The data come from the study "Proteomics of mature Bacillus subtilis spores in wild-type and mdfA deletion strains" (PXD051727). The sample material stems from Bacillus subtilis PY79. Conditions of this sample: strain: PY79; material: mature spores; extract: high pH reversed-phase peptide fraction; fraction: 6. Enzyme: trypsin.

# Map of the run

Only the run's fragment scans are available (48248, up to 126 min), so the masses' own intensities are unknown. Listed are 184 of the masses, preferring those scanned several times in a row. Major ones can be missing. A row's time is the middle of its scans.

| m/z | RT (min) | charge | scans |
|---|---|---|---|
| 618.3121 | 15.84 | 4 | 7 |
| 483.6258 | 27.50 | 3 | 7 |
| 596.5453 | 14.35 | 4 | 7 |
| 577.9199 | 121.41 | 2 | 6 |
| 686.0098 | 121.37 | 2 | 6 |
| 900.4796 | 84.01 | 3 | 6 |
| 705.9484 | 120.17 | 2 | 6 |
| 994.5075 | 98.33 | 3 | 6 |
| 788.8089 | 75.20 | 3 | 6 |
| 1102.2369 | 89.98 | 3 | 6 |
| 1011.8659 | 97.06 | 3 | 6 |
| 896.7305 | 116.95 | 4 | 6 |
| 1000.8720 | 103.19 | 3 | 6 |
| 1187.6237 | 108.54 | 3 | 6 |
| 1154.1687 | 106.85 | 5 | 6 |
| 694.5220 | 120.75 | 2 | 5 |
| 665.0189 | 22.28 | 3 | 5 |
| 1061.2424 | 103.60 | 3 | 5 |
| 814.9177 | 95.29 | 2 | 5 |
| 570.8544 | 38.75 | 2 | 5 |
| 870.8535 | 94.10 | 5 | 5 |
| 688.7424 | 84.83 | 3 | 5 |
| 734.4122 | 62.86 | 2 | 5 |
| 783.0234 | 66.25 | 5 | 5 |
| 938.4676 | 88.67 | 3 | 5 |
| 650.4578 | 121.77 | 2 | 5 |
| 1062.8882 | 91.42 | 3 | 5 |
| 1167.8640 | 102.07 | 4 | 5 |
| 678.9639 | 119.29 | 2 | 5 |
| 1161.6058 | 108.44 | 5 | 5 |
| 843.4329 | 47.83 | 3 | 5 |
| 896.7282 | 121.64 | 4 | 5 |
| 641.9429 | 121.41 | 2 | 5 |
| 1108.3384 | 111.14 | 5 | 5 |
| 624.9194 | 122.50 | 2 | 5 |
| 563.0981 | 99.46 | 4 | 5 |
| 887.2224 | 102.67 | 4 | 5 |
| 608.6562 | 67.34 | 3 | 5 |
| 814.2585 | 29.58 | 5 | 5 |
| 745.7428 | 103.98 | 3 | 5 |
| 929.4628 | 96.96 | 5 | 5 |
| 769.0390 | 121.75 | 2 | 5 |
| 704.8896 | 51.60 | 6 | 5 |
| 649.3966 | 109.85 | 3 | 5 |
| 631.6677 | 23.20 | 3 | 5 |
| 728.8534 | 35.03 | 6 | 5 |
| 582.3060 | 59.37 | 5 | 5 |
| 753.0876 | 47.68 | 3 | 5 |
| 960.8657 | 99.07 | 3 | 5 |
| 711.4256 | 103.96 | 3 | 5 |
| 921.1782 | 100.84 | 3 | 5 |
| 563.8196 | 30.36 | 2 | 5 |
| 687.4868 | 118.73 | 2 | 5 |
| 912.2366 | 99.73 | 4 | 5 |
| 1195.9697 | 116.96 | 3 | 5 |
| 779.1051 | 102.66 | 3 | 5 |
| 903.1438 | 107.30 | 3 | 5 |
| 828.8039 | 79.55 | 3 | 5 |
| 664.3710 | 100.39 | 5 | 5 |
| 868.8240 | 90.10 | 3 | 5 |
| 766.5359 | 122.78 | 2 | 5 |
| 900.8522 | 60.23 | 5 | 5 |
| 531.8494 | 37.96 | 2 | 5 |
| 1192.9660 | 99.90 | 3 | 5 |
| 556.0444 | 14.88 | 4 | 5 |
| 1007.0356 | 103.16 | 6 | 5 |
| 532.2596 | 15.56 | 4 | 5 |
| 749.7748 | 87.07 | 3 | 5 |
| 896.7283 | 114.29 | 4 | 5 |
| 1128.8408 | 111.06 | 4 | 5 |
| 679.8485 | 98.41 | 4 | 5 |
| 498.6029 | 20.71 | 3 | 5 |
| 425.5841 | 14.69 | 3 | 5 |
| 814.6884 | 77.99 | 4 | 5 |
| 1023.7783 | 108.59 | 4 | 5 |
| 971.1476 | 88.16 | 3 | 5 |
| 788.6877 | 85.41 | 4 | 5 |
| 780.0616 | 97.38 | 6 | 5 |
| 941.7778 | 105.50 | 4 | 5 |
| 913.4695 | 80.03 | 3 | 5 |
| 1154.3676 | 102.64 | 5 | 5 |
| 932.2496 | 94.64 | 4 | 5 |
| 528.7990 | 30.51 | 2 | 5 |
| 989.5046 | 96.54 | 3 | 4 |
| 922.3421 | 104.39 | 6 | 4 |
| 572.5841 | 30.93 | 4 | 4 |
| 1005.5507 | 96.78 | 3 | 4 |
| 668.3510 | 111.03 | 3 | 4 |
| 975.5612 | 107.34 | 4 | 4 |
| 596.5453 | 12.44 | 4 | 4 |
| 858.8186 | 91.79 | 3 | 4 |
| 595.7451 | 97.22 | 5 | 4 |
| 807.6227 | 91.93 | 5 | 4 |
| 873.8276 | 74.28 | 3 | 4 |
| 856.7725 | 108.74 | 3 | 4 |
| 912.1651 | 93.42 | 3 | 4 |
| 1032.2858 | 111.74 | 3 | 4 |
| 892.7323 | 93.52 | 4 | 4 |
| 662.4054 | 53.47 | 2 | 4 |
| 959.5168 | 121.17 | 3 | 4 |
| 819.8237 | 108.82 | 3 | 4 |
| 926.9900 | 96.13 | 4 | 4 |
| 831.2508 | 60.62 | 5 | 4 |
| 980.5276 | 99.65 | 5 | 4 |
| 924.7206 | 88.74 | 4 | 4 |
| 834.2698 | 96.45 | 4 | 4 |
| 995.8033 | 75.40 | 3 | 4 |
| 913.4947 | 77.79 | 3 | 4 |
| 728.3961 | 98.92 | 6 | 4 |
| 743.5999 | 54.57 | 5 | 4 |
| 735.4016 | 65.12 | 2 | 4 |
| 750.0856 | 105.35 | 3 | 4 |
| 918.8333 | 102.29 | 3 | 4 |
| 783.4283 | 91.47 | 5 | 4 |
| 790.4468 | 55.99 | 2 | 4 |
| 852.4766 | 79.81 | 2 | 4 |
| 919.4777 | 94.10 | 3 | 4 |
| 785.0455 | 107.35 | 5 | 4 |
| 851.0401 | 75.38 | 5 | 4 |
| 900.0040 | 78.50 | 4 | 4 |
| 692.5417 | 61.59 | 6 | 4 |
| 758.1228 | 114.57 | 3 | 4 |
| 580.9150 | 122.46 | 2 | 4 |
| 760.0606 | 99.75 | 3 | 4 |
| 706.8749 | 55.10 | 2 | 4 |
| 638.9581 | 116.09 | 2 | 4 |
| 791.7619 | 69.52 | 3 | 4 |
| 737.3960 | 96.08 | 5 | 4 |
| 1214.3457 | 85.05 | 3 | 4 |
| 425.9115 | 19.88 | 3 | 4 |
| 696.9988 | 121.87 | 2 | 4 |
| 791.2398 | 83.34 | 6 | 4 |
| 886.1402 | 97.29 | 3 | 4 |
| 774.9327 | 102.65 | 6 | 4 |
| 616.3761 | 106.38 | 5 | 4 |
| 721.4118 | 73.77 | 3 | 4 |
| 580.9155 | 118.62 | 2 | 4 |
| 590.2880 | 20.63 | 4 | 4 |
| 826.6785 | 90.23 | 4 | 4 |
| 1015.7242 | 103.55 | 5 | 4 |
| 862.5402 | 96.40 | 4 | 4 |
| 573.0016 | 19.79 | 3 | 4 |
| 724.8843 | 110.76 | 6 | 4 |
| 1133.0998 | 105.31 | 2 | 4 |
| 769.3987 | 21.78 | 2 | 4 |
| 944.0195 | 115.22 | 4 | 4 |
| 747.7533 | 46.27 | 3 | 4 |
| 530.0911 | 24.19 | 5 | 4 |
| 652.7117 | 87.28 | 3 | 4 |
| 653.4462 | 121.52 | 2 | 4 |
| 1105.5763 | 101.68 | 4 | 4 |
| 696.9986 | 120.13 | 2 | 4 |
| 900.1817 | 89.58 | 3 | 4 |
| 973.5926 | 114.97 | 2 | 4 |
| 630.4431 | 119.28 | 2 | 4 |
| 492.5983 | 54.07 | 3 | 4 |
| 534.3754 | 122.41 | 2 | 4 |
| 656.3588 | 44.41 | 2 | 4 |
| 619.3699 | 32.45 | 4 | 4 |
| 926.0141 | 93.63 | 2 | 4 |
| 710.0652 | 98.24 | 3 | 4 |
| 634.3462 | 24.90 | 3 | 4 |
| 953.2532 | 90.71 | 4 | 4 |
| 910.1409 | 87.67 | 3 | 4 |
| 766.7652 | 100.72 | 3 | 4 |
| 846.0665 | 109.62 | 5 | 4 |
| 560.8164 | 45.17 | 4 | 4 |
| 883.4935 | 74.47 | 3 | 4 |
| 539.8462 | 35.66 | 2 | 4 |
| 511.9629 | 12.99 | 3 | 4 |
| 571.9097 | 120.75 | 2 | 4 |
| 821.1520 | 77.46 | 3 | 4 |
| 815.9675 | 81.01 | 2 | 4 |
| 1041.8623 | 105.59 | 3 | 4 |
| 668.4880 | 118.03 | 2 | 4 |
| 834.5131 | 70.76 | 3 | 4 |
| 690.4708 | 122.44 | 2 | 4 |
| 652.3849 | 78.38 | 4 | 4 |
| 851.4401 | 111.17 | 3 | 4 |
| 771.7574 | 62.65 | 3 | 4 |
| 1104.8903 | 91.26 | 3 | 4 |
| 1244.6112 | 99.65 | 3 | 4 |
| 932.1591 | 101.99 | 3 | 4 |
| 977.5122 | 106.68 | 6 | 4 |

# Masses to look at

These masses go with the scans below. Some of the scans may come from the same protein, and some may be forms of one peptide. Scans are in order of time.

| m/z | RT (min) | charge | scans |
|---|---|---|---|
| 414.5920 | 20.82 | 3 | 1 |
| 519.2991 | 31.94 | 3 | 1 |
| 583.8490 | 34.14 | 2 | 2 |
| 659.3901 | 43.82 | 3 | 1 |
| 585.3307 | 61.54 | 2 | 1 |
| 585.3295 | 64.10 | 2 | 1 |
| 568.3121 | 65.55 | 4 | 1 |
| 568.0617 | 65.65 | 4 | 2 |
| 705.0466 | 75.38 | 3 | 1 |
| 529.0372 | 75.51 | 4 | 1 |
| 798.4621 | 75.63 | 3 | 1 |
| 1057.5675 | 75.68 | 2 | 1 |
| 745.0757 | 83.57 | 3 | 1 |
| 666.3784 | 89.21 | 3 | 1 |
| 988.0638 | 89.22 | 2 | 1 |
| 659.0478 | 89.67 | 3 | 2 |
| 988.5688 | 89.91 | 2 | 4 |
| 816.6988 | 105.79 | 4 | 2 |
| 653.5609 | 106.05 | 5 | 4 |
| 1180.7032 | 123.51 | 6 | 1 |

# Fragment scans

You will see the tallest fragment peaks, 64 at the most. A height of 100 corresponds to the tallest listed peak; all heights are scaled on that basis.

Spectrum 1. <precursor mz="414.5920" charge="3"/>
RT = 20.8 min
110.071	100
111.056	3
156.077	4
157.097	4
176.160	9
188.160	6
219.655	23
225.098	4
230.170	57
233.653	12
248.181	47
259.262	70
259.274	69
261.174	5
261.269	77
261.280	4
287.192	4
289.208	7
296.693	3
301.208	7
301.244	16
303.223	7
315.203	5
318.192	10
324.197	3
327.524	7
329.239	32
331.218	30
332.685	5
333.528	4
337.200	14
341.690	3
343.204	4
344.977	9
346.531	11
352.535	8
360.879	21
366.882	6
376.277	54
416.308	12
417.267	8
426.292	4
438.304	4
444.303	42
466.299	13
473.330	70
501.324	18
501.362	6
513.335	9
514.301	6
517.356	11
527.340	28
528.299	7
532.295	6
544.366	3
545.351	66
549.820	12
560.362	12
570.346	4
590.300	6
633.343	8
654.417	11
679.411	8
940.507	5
Assigned peaks: y1 376.277 | y2 473.330 | y3 560.362 | b1 331.218 | b2 444.303 | b3 545.351 | y4-H2O 679.411 | b2-H2O 426.292 | b3-H2O 527.340 | a1 303.223 | a2 416.308 | a3 517.356 | immonium H 110.071 | cleaved tag 230.170
Likeliest peptide: [+229.1629]-TITHSPK[+229.1629] (prob. 98%)
Source protein: Uncharacterized peptidase YqhT (yqhT, P54518)

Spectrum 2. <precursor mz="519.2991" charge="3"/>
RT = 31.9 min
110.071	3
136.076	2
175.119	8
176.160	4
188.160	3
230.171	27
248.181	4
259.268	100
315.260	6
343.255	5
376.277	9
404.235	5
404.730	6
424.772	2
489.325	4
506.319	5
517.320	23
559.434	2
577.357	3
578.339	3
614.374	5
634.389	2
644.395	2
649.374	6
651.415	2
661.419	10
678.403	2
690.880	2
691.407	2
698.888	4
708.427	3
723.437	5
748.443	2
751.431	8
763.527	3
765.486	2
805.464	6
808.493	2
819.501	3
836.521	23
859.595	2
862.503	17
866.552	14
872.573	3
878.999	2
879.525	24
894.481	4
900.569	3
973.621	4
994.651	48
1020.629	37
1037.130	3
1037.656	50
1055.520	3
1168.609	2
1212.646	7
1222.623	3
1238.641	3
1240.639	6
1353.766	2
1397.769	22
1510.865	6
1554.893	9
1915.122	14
Assigned peaks: y1 376.277 | y3 578.339 | y4 649.374 | y5 748.443 | y6 805.464 | b2 404.235 | b3 517.320 | b4 614.374 | b5 751.431 | b6++ 404.730 | a3 489.325 | a5 723.437 | immonium H 110.071 | cleaved tag 230.171
Likeliest peptide: [+229.1629]-SSLPHGVASDK[+229.1629] (prob. 90%)
Source protein: Uncharacterized peptidase YqhT (yqhT, P54518)
Looks chimeric with: [+229.1629]-IYATTDK[+229.1629]ER/3 at m/z 518.97, with y1 175.119 | b2 506.319 | b3 577.357 | y3 661.419 | b4 678.403 | b6 894.481 | y8 1212.646

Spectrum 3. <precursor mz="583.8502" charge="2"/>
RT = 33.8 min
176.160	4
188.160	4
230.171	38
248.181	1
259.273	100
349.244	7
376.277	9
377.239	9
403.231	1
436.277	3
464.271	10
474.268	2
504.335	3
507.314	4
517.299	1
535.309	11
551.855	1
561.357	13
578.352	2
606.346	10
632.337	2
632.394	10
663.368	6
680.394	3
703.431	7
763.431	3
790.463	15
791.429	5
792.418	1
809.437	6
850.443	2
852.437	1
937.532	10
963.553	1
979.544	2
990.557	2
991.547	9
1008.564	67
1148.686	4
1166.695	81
Assigned peaks: y1 376.277 | y2 504.335 | y3 561.357 | y4 632.394 | y5 703.431 | y6 790.463 | b1 377.239 | b2 464.271 | b3 535.309 | b4 606.346 | b5 663.368 | b6 791.429 | b3-H2O 517.299 | a1 349.244 | a2 436.277 | a3 507.314 | a4 578.352 | a6 763.431 | parent 1166.695 | cleaved tag 230.171
Likeliest peptide: [+229.1629]-FSAAGQK[+229.1629] (prob. 99%)
Source protein: Uncharacterized acyl--CoA ligase YtcI (ytcI, C0SPB0)

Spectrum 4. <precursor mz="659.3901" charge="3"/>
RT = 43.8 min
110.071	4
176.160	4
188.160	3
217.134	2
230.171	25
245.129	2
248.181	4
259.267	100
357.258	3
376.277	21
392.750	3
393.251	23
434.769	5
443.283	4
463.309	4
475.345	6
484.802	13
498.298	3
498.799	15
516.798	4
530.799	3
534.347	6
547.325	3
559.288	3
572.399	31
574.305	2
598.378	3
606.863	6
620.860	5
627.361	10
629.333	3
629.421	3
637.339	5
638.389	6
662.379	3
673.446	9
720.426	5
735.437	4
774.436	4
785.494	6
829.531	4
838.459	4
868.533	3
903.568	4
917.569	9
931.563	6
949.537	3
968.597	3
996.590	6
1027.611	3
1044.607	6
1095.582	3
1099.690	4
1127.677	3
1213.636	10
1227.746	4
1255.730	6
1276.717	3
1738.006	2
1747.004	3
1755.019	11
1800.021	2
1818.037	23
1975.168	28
Assigned peaks: y1 376.277 | y2 463.309 | y3 534.347 | y4 720.426 | y7 1044.607 | b3 574.305 | b4 931.563 | b6 1127.677 | a4 903.568 | a6 1099.690 | parent 1975.168 | cleaved tag 230.171
Likeliest peptide: [+229.1629]-SEQK[+229.1629]PVQWASK[+229.1629] picked at isotope +1 (prob. 70%)
Source protein: Uncharacterized sodium-dependent transporter YhdH (yhdH, O07577), if the peptide is right

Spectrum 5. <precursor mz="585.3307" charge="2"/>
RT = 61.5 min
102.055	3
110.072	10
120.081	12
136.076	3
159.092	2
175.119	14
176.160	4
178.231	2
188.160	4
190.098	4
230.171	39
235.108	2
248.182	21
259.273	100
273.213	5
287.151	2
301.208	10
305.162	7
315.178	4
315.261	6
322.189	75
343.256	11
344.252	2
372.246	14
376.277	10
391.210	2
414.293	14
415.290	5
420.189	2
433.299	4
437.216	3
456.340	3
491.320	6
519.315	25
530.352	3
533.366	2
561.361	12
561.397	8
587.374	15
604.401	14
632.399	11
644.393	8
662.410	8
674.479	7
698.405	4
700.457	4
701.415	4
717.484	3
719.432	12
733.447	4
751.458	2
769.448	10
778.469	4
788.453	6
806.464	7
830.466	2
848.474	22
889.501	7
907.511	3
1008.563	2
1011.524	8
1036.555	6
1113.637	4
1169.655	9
Assigned peaks: y1 175.119 | y2 322.189 | y3 437.216 | b1 301.208 | b2 372.246 | b3 519.315 | b4 632.399 | b5 733.447 | b6 848.474 | y2-NH3 305.162 | y3-NH3 420.189 | b6-H2O 830.466 | a1 273.213 | a2 344.252 | a3 491.320 | a4 604.401 | parent 1169.655 | immonium F 120.081 | cleaved tag 230.171
Likeliest peptide: [+229.1629]-AAFITDFR (prob. 99%)
Source protein: Uncharacterized peptidase YqhT (yqhT, P54518)

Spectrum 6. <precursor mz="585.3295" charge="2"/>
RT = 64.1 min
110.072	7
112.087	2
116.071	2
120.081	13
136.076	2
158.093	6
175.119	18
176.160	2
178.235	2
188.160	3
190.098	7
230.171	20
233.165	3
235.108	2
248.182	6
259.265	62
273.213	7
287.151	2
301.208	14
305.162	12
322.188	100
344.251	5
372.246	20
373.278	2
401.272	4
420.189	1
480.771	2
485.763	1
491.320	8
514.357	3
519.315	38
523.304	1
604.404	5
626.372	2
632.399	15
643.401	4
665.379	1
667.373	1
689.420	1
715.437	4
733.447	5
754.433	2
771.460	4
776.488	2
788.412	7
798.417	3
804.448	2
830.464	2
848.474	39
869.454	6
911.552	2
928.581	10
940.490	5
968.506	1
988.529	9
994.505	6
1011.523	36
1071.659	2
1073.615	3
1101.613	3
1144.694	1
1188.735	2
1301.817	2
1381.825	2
The same precursor as scan 5, but 3 min later. Recurring here: scan 5's b1, b2, b3, b4, b5, b6, y1 and y2.
Assigned peaks: y1 175.119 | y2 322.188 | y6 798.417 | y7 869.454 | b1 301.208 | b2 372.246 | b3 519.315 | b4 632.399 | b5 733.447 | b6 848.474 | y1-NH3 158.093 | y2-NH3 305.162 | y3-NH3 420.189 | b5-H2O 715.437 | b6-H2O 830.464 | a1 273.213 | a2 344.251 | a3 491.320 | a4 604.404 | immonium R-NH3 112.087 | immonium F 120.081 | cleaved tag 230.171
Likeliest peptide: [+229.1629]-AAFITDFR (prob. 99%)
Source protein: Uncharacterized peptidase YqhT (yqhT, P54518)

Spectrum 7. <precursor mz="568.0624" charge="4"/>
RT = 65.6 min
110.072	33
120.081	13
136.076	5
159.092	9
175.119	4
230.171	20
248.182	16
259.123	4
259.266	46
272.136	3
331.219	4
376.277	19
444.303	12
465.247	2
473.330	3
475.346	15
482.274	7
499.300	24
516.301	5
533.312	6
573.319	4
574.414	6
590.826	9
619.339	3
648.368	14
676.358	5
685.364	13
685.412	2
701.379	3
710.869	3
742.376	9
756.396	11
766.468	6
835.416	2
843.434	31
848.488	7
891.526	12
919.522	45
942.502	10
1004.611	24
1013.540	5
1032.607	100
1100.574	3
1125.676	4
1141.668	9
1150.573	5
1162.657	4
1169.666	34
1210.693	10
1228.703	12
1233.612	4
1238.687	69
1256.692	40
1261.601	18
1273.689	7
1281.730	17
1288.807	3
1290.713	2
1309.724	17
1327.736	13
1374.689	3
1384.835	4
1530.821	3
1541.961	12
Assigned peaks: y1 175.119 | y4 499.300 | y6 685.364 | y7 756.396 | y8 843.434 | y9 942.502 | y10 1013.540 | y11 1100.574 | b3 648.368 | b5 848.488 | b6 919.522 | b7 1032.607 | b8 1169.666 | b9 1256.692 | b10 1327.736 | y2-NH3 272.136 | y4-NH3 482.274 | b9-H2O 1238.687 | b10-H2O 1309.724 | a6 891.526 | a7 1004.611 | a8 1141.668 | a9 1228.703 | immonium H 110.072 | immonium F 120.081 | cleaved tag 230.171
Likeliest peptide: [+229.1629]-RFDLSALHSAVSAGEPLNR (prob. 99%)
Source protein: Uncharacterized acyl--CoA ligase YtcI (ytcI, C0SPB0)

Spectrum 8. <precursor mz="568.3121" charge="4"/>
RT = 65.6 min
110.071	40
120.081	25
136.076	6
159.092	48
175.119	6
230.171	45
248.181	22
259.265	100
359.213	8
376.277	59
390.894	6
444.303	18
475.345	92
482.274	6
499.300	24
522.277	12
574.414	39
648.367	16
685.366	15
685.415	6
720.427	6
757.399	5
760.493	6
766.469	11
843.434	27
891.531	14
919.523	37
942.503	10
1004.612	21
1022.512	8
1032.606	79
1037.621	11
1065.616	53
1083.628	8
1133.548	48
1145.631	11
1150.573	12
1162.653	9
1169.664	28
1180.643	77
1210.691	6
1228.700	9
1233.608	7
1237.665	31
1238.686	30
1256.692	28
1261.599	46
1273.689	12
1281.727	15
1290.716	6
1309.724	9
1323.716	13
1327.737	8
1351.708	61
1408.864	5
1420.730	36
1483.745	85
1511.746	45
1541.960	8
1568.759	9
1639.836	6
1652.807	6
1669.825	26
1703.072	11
Assigned peaks: y1 175.119 | y4 499.300 | y6 685.366 | y8 843.434 | y9 942.503 | b3 648.367 | b6 919.523 | b7 1032.606 | b8 1169.664 | b9 1256.692 | b10 1327.737 | y4-NH3 482.274 | b9-H2O 1238.686 | b10-H2O 1309.724 | a6 891.531 | a7 1004.612 | a9 1228.700 | immonium H 110.071 | immonium F 120.081 | cleaved tag 230.171
Likeliest peptide: [+229.1629]-RFDLSALHSAVSAGEPLNR picked at isotope +1 (prob. 99%)
Source protein: Uncharacterized acyl--CoA ligase YtcI (ytcI, C0SPB0)

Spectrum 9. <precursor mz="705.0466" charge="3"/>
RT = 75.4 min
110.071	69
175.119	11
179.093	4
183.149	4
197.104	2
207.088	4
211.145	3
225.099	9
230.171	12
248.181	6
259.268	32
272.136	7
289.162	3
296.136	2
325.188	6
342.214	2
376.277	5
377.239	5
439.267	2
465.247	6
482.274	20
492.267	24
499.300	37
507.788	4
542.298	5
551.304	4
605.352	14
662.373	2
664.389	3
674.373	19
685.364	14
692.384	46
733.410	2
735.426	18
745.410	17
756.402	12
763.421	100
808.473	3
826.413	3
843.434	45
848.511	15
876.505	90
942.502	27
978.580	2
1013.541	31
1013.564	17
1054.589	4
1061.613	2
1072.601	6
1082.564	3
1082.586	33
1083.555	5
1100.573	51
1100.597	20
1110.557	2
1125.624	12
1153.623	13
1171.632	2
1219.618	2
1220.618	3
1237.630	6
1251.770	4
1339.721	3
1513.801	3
Compared with scan 7, this peptide measures about 156.10 Da lighter. Shared peaks include that scan's y1, y4, y6, y7, y8, y9, y10 and y11. Shifted by that mass: scan 7's b3 to 492.267 (b2 here), b5 to 692.384 (b4 here), b6 to 763.421 (b5 here), b7 to 876.505 (b6 here), b8 to 1013.564 (b7 here).
Assigned peaks: y1 175.119 | y2 289.162 | y4 499.300 | y6 685.364 | y7 756.402 | y8 843.434 | y9 942.502 | y10 1013.541 | y11 1100.573 | y12 1237.630 | b1 377.239 | b2 492.267 | b3 605.352 | b4 692.384 | b5 763.421 | b6 876.505 | b7 1013.564 | b8 1100.597 | b9 1171.632 | y2-NH3 272.136 | y4-NH3 482.274 | y8-NH3 826.413 | y11-H2O 1082.564 | y11-NH3 1083.555 | y12-H2O 1219.618 | b4-H2O 674.373 | b5-H2O 745.410 | b8-H2O 1082.586 | b9-H2O 1153.623 | b11-H2O 1339.721 | a4 664.389 | a5 735.426 | a6 848.511 | a8 1072.601 | int(PL-CO) 183.149 | int(HS-CO) 197.104 | int(HS-H2O) 207.088 | int(PL) 211.145 | int(HS) 225.099 | int(HSA) 296.136 | int(PLN) 325.188 | immonium H 110.071 | cleaved tag 230.171 | y12-H2O 13C 1220.618
Likeliest peptide: [+229.1629]-FDLSALHSAVSAGEPLNR (prob. 99%)
Source protein: Uncharacterized acyl--CoA ligase YtcI (ytcI, C0SPB0)

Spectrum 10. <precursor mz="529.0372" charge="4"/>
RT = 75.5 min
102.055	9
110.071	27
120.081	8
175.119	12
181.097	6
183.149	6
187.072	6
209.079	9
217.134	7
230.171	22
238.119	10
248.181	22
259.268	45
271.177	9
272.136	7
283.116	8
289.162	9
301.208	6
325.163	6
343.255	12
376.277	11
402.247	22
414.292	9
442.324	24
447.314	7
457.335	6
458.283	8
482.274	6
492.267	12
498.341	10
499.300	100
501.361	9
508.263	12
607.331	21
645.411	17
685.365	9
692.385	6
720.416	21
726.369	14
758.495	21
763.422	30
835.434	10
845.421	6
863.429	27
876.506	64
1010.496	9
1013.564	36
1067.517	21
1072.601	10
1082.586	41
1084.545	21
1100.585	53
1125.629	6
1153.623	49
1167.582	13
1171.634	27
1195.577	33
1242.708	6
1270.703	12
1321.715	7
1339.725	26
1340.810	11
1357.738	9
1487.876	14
The same neutral mass as scan 9, at another charge and at about the same time. The peaks in common include scan 9's b5, b6, b7, b9, y1, y2, y4 and y6.
Assigned peaks: y1 175.119 | y2 289.162 | y3 402.247 | y4 499.300 | y6 685.365 | b2 492.267 | b4 692.385 | b5 763.422 | b6 876.506 | b7 1013.564 | b9 1171.634 | b10 1270.703 | b11 1357.738 | y2-NH3 272.136 | y4-NH3 482.274 | b8-H2O 1082.586 | b9-H2O 1153.623 | b11-H2O 1339.725 | a10 1242.708 | int(GE) 187.072 | immonium E 102.055 | immonium H 110.071 | immonium F 120.081 | cleaved tag 230.171
Likeliest peptide: [+229.1629]-FDLSALHSAVSAGEPLNR (prob. 99%)
Source protein: Uncharacterized acyl--CoA ligase YtcI (ytcI, C0SPB0)

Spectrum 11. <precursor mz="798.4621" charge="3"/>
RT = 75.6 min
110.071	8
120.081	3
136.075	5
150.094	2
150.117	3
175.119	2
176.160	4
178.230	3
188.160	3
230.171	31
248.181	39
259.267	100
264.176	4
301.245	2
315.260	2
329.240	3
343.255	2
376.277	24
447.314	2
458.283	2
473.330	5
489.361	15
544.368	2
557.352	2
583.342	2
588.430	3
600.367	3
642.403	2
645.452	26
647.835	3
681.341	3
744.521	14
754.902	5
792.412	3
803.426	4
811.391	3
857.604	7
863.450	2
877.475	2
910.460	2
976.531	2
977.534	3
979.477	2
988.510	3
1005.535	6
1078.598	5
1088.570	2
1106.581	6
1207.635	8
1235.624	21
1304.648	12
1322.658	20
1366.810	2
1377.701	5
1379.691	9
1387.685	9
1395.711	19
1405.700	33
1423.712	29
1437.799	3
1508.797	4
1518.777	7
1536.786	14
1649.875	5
Assigned peaks: y1 376.277 | y2 489.361 | y3 588.430 | y4 645.452 | y5 744.521 | y6 857.604 | b1 329.240 | b3 600.367 | b6 877.475 | b7 1005.535 | b8 1106.581 | b9 1235.624 | b10 1322.658 | b11 1423.712 | b12 1536.786 | b13 1649.875 | b3-NH3 583.342 | b5-NH3 803.426 | b7-NH3 988.510 | b8-H2O 1088.570 | b10-H2O 1304.648 | b11-H2O 1405.700 | b12-H2O 1518.777 | a1 301.245 | a7 977.534 | a9 1207.635 | a11 1395.711 | a12 1508.797 | immonium Y 136.075 | cleaved tag 230.171
Likeliest peptide: [+229.1629]-VRDGYGQTESTLLVGVLK[+229.1629] (prob. 99%)
Source protein: Uncharacterized acyl--CoA ligase YtcI (ytcI, C0SPB0)

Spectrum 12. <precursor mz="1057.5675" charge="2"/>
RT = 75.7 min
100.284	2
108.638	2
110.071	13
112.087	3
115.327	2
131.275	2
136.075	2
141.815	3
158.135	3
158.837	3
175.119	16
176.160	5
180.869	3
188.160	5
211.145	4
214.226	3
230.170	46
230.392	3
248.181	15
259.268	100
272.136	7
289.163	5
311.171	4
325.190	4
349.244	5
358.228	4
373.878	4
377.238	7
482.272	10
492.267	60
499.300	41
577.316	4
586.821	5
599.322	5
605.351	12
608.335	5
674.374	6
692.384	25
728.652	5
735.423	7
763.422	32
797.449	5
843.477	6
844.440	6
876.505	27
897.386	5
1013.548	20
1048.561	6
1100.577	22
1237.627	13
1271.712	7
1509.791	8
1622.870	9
Assigned peaks: y1 175.119 | y2 289.163 | y4 499.300 | y12 1237.627 | b1 377.238 | b2 492.267 | b3 605.351 | b4 692.384 | b5 763.422 | b6 876.505 | y2-NH3 272.136 | y4-NH3 482.272 | b4-H2O 674.374 | b9-H2O++ 577.316 | a1 349.244 | a5 735.423 | parent-NH3++ 1048.561 | int(PL) 211.145 | int(PLN) 325.190 | immonium H 110.071 | immonium R-NH3 112.087 | cleaved tag 230.170
Likeliest peptide: [+229.1629]-FDLSALHSAVSAGEPLNR picked at isotope +1 (prob. 99%)
Source protein: Uncharacterized acyl--CoA ligase YtcI (ytcI, C0SPB0)

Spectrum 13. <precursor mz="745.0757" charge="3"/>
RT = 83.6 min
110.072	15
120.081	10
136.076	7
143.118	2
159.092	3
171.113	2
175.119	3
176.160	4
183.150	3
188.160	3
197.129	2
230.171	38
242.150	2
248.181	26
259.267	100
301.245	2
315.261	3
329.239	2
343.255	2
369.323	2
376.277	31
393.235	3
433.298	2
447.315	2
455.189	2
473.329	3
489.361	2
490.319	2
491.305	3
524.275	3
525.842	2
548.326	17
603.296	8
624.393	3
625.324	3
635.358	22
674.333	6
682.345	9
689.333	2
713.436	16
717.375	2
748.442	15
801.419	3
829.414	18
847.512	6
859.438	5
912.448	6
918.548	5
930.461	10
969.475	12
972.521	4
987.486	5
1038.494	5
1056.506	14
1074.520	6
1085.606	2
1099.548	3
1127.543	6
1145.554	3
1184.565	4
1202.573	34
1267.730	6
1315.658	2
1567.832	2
Assigned peaks: y1 376.277 | y2 491.305 | y3 548.326 | y4 635.358 | y5 748.442 | y6 847.512 | y7 918.548 | b1 393.235 | b2 524.275 | b3 625.324 | b4 682.345 | b5 829.414 | b6 930.461 | b7 987.486 | b8 1074.520 | b9 1145.554 | b10 1202.573 | b11 1315.658 | b6-H2O 912.448 | b7-H2O 969.475 | b8-H2O 1056.506 | b9-H2O 1127.543 | b10-H2O 1184.565 | a5 801.419 | int(GL-CO) 143.118 | int(GL) 171.113 | int(AGL) 242.150 | immonium F 120.081 | immonium Y 136.076 | cleaved tag 230.171
Likeliest peptide: [+229.1629]-YMTGFTGSAGLAVISGDK[+229.1629] (prob. 90%)
Source protein: Uncharacterized peptidase YqhT (yqhT, P54518)

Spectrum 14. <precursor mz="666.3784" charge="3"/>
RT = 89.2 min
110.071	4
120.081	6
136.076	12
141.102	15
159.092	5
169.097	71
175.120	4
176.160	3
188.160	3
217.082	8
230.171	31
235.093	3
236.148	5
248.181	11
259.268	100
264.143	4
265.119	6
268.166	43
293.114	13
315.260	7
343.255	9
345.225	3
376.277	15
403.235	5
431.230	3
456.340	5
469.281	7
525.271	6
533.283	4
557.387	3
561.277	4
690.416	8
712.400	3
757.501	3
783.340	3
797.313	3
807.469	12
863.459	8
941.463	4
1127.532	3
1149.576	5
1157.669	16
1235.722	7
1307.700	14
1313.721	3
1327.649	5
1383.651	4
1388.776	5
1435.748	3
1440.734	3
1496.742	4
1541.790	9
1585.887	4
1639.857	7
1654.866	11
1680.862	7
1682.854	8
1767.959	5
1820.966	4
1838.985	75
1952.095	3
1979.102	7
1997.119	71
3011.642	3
Assigned peaks: y1 376.277 | y4 690.416 | y8 1127.532 | y10 1327.649 | y11 1440.734 | y12 1541.790 | y13 1654.866 | b1 343.255 | b2 456.340 | b3 557.387 | b5 757.501 | b10 1307.700 | a1 315.260 | parent 1997.119 | immonium W 159.092 | cleaved tag 230.171
Likeliest peptide: [+229.1629]-LITLSIGENDAGWK[+229.1629] with a sodium ion in place of a proton (+21.982 Da); the site is not settled (prob. 40%)
Source protein: Uncharacterized acyl--CoA ligase YtcI (ytcI, C0SPB0), if the peptide is right

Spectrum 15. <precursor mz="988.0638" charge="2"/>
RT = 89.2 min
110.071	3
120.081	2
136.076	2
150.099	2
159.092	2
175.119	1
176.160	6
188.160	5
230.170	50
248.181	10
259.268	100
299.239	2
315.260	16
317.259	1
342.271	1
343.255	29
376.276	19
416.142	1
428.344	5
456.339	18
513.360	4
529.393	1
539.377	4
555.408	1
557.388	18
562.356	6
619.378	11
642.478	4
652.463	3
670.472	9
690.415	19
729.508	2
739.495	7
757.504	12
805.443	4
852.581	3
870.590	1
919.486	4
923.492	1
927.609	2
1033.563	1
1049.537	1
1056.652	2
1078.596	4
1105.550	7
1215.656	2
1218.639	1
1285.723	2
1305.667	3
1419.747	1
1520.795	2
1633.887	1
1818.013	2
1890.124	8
Assigned peaks: y1 376.276 | y2 562.356 | y3 619.378 | y4 690.415 | y5 805.443 | y6 919.486 | y8 1105.550 | y9 1218.639 | y10 1305.667 | b1 343.255 | b2 456.339 | b3 557.388 | b4 670.472 | b5 757.504 | b6 870.590 | b7 927.609 | b8 1056.652 | b10 1285.723 | b3-H2O 539.377 | b4-H2O 652.463 | b5-H2O 739.495 | b6-H2O 852.581 | a1 315.260 | a2 428.344 | a3 529.393 | a4 642.478 | a5 729.508 | int(GEND) 416.142 | immonium W 159.092 | cleaved tag 230.170
Likeliest peptide: [+229.1629]-LITLSIGENDAGWK[+229.1629] (prob. 99%)
Source protein: Uncharacterized acyl--CoA ligase YtcI (ytcI, C0SPB0)

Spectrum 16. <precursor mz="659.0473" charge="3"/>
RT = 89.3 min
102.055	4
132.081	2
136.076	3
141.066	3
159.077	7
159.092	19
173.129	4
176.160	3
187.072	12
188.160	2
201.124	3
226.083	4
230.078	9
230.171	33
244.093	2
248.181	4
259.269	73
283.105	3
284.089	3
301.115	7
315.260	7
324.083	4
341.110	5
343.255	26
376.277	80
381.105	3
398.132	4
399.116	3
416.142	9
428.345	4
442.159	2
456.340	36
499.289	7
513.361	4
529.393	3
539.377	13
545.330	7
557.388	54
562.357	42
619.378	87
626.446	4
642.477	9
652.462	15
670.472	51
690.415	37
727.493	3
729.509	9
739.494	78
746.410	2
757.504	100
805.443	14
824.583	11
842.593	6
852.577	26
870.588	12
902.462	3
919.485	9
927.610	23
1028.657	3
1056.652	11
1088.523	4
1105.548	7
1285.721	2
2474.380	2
Same neutral mass as scan 15, in a different charge state and at about the same time. The peaks in common include scan 15's b10, y1, y2, y3, y4, y5, y6 and y8.
Assigned peaks: y1 376.277 | y2 562.357 | y3 619.378 | y4 690.415 | y5 805.443 | y6 919.485 | y8 1105.548 | b1 343.255 | b2 456.340 | b3 557.388 | b4 670.472 | b5 757.504 | b6 870.588 | b7 927.610 | b8 1056.652 | b10 1285.721 | y2-NH3 545.330 | y6-NH3 902.462 | y8-NH3 1088.523 | b3-H2O 539.377 | b4-H2O 652.462 | b5-H2O 739.494 | b6-H2O 852.577 | a1 315.260 | a2 428.345 | a3 529.393 | a4 642.477 | a5 729.509 | a6 842.593 | a8 1028.657 | int(GE-CO) 159.077 | int(LS-CO) 173.129 | int(GE) 187.072 | int(LS) 201.124 | int(EN-H2O) 226.083 | int(ND) 230.078 | int(EN) 244.093 | int(GEN-H2O) 283.105 | int(GEN) 301.115 | int(GEND) 416.142 | immonium E 102.055 | immonium W 159.092 | cleaved tag 230.171
Likeliest peptide: [+229.1629]-LITLSIGENDAGWK[+229.1629] (prob. 99%)
Source protein: Uncharacterized acyl--CoA ligase YtcI (ytcI, C0SPB0)

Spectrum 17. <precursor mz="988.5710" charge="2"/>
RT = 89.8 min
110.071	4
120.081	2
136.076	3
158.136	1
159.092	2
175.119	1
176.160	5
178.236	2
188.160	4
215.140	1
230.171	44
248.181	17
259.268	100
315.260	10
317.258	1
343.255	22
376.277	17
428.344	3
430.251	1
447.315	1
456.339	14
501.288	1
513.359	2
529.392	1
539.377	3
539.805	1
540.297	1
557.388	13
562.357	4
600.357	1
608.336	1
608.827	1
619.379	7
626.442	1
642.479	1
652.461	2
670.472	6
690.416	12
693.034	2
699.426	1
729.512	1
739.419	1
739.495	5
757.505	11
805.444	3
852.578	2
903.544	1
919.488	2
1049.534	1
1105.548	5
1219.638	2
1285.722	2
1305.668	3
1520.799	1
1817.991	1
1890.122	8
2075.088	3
Assigned peaks: y1 376.277 | y2 562.357 | y3 619.379 | y4 690.416 | y5 805.444 | y6 919.488 | y8 1105.548 | y10 1305.668 | b1 343.255 | b2 456.339 | b3 557.388 | b4 670.472 | b5 757.505 | b10 1285.722 | b3-H2O 539.377 | b4-H2O 652.461 | b5-H2O 739.495 | b6-H2O 852.578 | a1 315.260 | a2 428.344 | a3 529.392 | a4 642.479 | a5 729.512 | int(IT) 215.140 | immonium W 159.092 | cleaved tag 230.171
Likeliest peptide: [+229.1629]-LITLSIGENDAGWK[+229.1629] picked at isotope +1 (prob. 99%)
Source protein: Uncharacterized acyl--CoA ligase YtcI (ytcI, C0SPB0)

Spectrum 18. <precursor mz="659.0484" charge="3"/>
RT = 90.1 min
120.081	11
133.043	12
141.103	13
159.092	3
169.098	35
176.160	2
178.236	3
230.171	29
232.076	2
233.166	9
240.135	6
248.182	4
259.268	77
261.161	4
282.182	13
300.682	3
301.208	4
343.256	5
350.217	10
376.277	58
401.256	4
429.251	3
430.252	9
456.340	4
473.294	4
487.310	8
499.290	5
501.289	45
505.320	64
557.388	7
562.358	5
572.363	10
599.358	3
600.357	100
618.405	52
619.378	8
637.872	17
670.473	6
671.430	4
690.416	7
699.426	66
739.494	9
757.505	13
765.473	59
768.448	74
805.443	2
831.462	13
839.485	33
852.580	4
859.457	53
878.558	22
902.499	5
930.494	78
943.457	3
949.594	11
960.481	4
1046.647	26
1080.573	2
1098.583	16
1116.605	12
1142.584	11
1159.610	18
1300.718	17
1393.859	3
Same precursor as scan 16. Shared peaks include that scan's b3, b4, b5, y1, y2, y3, y4 and y5.
Assigned peaks: y1 376.277 | y2 562.358 | y3 619.378 | y4 690.416 | y5 805.443 | b1 343.256 | b2 456.340 | b3 557.388 | b4 670.473 | b5 757.505 | b5-H2O 739.494 | b6-H2O 852.580 | immonium W 159.092 | cleaved tag 230.171
Likeliest peptide: [+229.1629]-LITLSIGENDAGWK[+229.1629] (prob. 90%)
Source protein: Uncharacterized acyl--CoA ligase YtcI (ytcI, C0SPB0)
Looks chimeric with: [+229.1629]-AEAVVC[+57.0215]APALFLEK[+229.1629]/3 at m/z 659.38, with b2 430.252 | b3 501.289 | y2 505.320 | b4 600.357 | y3 618.405 | b5 699.426 | y4 765.473 | b6 859.457 | y5 878.558 | b7 930.494 | y6 949.594 | y7 1046.647 | b9 1098.583

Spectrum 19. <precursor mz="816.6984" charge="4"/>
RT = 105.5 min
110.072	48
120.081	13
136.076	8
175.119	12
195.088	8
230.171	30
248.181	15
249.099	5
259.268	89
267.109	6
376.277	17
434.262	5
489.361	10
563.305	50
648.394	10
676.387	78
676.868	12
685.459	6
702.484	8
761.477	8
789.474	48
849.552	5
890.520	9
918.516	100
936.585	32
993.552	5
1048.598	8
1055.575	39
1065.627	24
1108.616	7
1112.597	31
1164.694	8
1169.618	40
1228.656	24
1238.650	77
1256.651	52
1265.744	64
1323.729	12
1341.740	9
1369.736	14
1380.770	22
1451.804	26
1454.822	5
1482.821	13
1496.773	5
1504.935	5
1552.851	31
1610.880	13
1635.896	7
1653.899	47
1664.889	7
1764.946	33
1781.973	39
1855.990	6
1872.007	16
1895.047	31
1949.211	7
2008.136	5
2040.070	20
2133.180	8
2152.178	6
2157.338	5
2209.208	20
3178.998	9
Assigned peaks: y1 175.119 | y4 702.484 | y5 849.552 | y6 936.585 | y7 1065.627 | y8 1164.694 | y9 1265.744 | y10 1380.770 | y11 1451.804 | y12 1552.851 | y13 1653.899 | y14 1781.973 | y15 1895.047 | y16 2008.136 | y18 2152.178 | y19 2209.208 | b2 434.262 | b3 563.305 | b4 676.387 | b5 789.474 | b6 918.516 | b7 1055.575 | b8 1112.597 | b9 1169.618 | b10 1256.651 | b11 1369.736 | b12 1482.821 | b13 1610.880 | y4-NH3 685.459 | y7-NH3 1048.598 | y13-H2O 1635.896 | y14-NH3 1764.946 | b10-H2O 1238.650 | a4 648.394 | a5 761.477 | a6 890.520 | a10 1228.656 | a11 1341.740 | a12 1454.822 | int(HG) 195.088 | int(EH-H2O) 249.099 | int(EH) 267.109 | immonium H 110.072 | immonium F 120.081 | cleaved tag 230.171
Likeliest peptide: [+229.1629]-GFEIIEHGGSLIQTTADTVESFGIK[+229.1629]R (prob. 99%)
Source protein: Uncharacterized peptidase YqhT (yqhT, P54518)

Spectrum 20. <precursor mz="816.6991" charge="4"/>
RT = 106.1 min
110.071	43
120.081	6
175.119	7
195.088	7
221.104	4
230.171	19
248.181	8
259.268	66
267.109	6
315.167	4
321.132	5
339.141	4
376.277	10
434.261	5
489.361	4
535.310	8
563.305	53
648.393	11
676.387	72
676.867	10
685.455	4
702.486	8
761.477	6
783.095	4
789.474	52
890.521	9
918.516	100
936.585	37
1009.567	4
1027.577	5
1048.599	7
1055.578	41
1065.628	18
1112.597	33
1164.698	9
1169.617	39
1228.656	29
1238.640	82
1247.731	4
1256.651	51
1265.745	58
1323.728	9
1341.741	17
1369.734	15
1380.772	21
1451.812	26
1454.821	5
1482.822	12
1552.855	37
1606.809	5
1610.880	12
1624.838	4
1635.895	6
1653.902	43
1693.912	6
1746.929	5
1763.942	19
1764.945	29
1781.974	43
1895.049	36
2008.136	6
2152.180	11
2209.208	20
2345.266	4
The same precursor as scan 19. Recurring here: that scan's y11, y12, y13, y14, y15, y16, y18 and y19.
Assigned peaks: y1 175.119 | y4 702.486 | y6 936.585 | y7 1065.628 | y8 1164.698 | y9 1265.745 | y10 1380.772 | y11 1451.812 | y12 1552.855 | y13 1653.902 | y14 1781.974 | y15 1895.049 | y16 2008.136 | y18 2152.180 | y19 2209.208 | b2 434.261 | b3 563.305 | b4 676.387 | b5 789.474 | b6 918.516 | b7 1055.578 | b8 1112.597 | b9 1169.617 | b10 1256.651 | b11 1369.734 | b12 1482.822 | b13 1610.880 | y4-NH3 685.455 | y7-NH3 1048.599 | y9-H2O 1247.731 | y13-H2O 1635.895 | y14-H2O 1763.942 | y14-NH3 1764.945 | b10-H2O 1238.640 | b14-H2O 1693.912 | a3 535.310 | a4 648.393 | a5 761.477 | a6 890.521 | a7 1027.577 | a10 1228.656 | a11 1341.741 | a12 1454.821 | int(HG) 195.088 | int(EH) 267.109 | int(GGSL) 315.167 | int(HGGS) 339.141 | immonium H 110.071 | immonium F 120.081 | cleaved tag 230.171
Likeliest peptide: [+229.1629]-GFEIIEHGGSLIQTTADTVESFGIK[+229.1629]R (prob. 99%)
Source protein: Uncharacterized peptidase YqhT (yqhT, P54518)

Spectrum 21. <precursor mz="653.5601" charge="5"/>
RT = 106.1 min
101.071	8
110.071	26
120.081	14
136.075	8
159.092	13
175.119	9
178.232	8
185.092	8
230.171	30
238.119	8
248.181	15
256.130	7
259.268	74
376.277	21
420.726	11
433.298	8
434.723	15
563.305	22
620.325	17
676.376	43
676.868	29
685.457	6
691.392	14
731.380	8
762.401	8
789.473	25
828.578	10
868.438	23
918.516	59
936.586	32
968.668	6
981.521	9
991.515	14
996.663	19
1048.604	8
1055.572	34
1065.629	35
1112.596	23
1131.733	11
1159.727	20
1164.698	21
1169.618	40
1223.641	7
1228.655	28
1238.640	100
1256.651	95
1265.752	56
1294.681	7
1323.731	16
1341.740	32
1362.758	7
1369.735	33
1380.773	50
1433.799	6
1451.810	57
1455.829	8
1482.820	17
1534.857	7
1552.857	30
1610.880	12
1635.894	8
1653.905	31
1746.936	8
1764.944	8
The same neutral mass as scan 19, at another charge. Recurring here: scan 19's y6, y7, y8, y9, y10, y11, y12 and y13.
Assigned peaks: y1 175.119 | y6 936.586 | y7 1065.629 | y8 1164.698 | y9 1265.752 | y10 1380.773 | y11 1451.810 | y12 1552.857 | y13 1653.905 | b3 563.305 | b5 789.473 | b6 918.516 | b7 1055.572 | b8 1112.596 | b9 1169.618 | b10 1256.651 | b11 1369.735 | b12 1482.820 | b13 1610.880 | y4-NH3 685.457 | y7-NH3 1048.604 | y10-H2O 1362.758 | y11-H2O 1433.799 | y12-H2O 1534.857 | y13-H2O 1635.894 | y14-NH3 1764.944 | b10-H2O 1238.640 | b17-NH3++ 991.515 | a10 1228.655 | a11 1341.740 | immonium Q 101.071 | immonium H 110.071 | immonium F 120.081 | cleaved tag 230.171
Likeliest peptide: [+229.1629]-GFEIIEHGGSLIQTTADTVESFGIK[+229.1629]R (prob. 99%)
Source protein: Uncharacterized peptidase YqhT (yqhT, P54518)

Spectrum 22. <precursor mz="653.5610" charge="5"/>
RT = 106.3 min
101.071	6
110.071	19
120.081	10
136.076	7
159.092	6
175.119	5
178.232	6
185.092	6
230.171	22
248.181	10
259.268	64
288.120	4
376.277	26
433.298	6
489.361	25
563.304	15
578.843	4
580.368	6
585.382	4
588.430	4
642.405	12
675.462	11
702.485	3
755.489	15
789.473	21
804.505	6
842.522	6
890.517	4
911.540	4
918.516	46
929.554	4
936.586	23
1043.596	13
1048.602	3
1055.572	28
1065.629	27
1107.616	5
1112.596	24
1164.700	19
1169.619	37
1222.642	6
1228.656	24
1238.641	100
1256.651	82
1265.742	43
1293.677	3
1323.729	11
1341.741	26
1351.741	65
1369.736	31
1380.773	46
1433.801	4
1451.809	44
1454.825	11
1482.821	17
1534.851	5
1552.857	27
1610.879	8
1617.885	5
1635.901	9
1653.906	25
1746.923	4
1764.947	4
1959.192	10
The same neutral mass as scan 20, in a different charge state and at about the same time. The peaks in common include scan 20's y6, y7, y8, y9, y10, y11, y12 and y13.
Assigned peaks: y1 175.119 | y4 702.485 | y6 936.586 | y7 1065.629 | y8 1164.700 | y9 1265.742 | y10 1380.773 | y11 1451.809 | y12 1552.857 | y13 1653.906 | b3 563.304 | b5 789.473 | b6 918.516 | b7 1055.572 | b8 1112.596 | b9 1169.619 | b10 1256.651 | b11 1369.736 | b12 1482.821 | b13 1610.879 | y7-NH3 1048.602 | y11-H2O 1433.801 | y12-H2O 1534.851 | y13-H2O 1635.901 | y14-NH3 1764.947 | b10-H2O 1238.641 | a6 890.517 | a10 1228.656 | a11 1341.741 | a12 1454.825 | int(TAD) 288.120 | immonium Q 101.071 | immonium H 110.071 | immonium F 120.081 | cleaved tag 230.171
Likeliest peptide: [+229.1629]-GFEIIEHGGSLIQTTADTVESFGIK[+229.1629]R (prob. 99%)
Source protein: Uncharacterized peptidase YqhT (yqhT, P54518)

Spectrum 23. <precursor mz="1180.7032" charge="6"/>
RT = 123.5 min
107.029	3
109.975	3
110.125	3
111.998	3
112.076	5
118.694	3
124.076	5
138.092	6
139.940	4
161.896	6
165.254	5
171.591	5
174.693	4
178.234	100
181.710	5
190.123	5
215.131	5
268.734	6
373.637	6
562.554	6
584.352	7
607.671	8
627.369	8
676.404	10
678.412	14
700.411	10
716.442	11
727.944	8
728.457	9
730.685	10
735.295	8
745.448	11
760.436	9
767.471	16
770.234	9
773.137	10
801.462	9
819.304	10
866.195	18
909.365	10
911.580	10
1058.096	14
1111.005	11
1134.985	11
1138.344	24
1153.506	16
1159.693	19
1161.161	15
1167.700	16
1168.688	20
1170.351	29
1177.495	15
Assigned peaks: no assignments
Likeliest peptide: unknown

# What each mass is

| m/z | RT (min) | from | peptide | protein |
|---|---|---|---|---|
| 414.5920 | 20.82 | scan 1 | [+229.1629]-TITHSPK[+229.1629] | yqhT |
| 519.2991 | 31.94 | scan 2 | [+229.1629]-SSLPHGVASDK[+229.1629] | yqhT |
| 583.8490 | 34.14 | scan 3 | [+229.1629]-FSAAGQK[+229.1629] | ytcI |
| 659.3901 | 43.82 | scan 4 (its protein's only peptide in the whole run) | [+229.1629]-SEQK[+229.1629]PVQWASK[+229.1629] picked at isotope +1 (uncertain) | yhdH, if the peptide is right (rests on one peptide) |
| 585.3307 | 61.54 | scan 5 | [+229.1629]-AAFITDFR | yqhT |
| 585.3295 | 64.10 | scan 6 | [+229.1629]-AAFITDFR | yqhT |
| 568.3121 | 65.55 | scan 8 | [+229.1629]-RFDLSALHSAVSAGEPLNR picked at isotope +1 | ytcI |
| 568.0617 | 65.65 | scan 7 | [+229.1629]-RFDLSALHSAVSAGEPLNR | ytcI |
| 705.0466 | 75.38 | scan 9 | [+229.1629]-FDLSALHSAVSAGEPLNR | ytcI |
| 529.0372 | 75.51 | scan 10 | [+229.1629]-FDLSALHSAVSAGEPLNR | ytcI |
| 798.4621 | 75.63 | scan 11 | [+229.1629]-VRDGYGQTESTLLVGVLK[+229.1629] | ytcI |
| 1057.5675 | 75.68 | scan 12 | [+229.1629]-FDLSALHSAVSAGEPLNR picked at isotope +1 | ytcI |
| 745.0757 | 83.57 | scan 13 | [+229.1629]-YMTGFTGSAGLAVISGDK[+229.1629] | yqhT |
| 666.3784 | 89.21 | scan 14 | [+229.1629]-LITLSIGENDAGWK[+229.1629] plus a sodium ion in place of a proton (+21.982 Da), site not determined (only a guess) | ytcI, if the peptide is right |
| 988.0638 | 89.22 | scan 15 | [+229.1629]-LITLSIGENDAGWK[+229.1629] | ytcI |
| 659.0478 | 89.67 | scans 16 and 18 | [+229.1629]-LITLSIGENDAGWK[+229.1629] | ytcI |
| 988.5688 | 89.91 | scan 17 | [+229.1629]-LITLSIGENDAGWK[+229.1629] picked at isotope +1 | ytcI |
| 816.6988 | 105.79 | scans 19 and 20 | [+229.1629]-GFEIIEHGGSLIQTTADTVESFGIK[+229.1629]R | yqhT |
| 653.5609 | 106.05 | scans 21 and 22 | [+229.1629]-GFEIIEHGGSLIQTTADTVESFGIK[+229.1629]R | yqhT |
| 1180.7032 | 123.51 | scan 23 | unassigned | - |

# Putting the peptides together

- Scans 1, 2, 5, 6, 13, 19, 20, 21 and 22: 5 peptides of Uncharacterized peptidase YqhT (yqhT, P54518). These scans cover residues 28-53, 64-89, 191-201 and 342-348 of its 353 residues.
- Scans 3, 7, 8, 9, 10, 11, 12, 15, 16, 17 and 18: 5 peptides of Uncharacterized acyl--CoA ligase YtcI (ytcI, C0SPB0). These scans cover residues 22-28, 137-150, 283-301 and 315-332 of its 529 residues. Scan 14 may belong here too.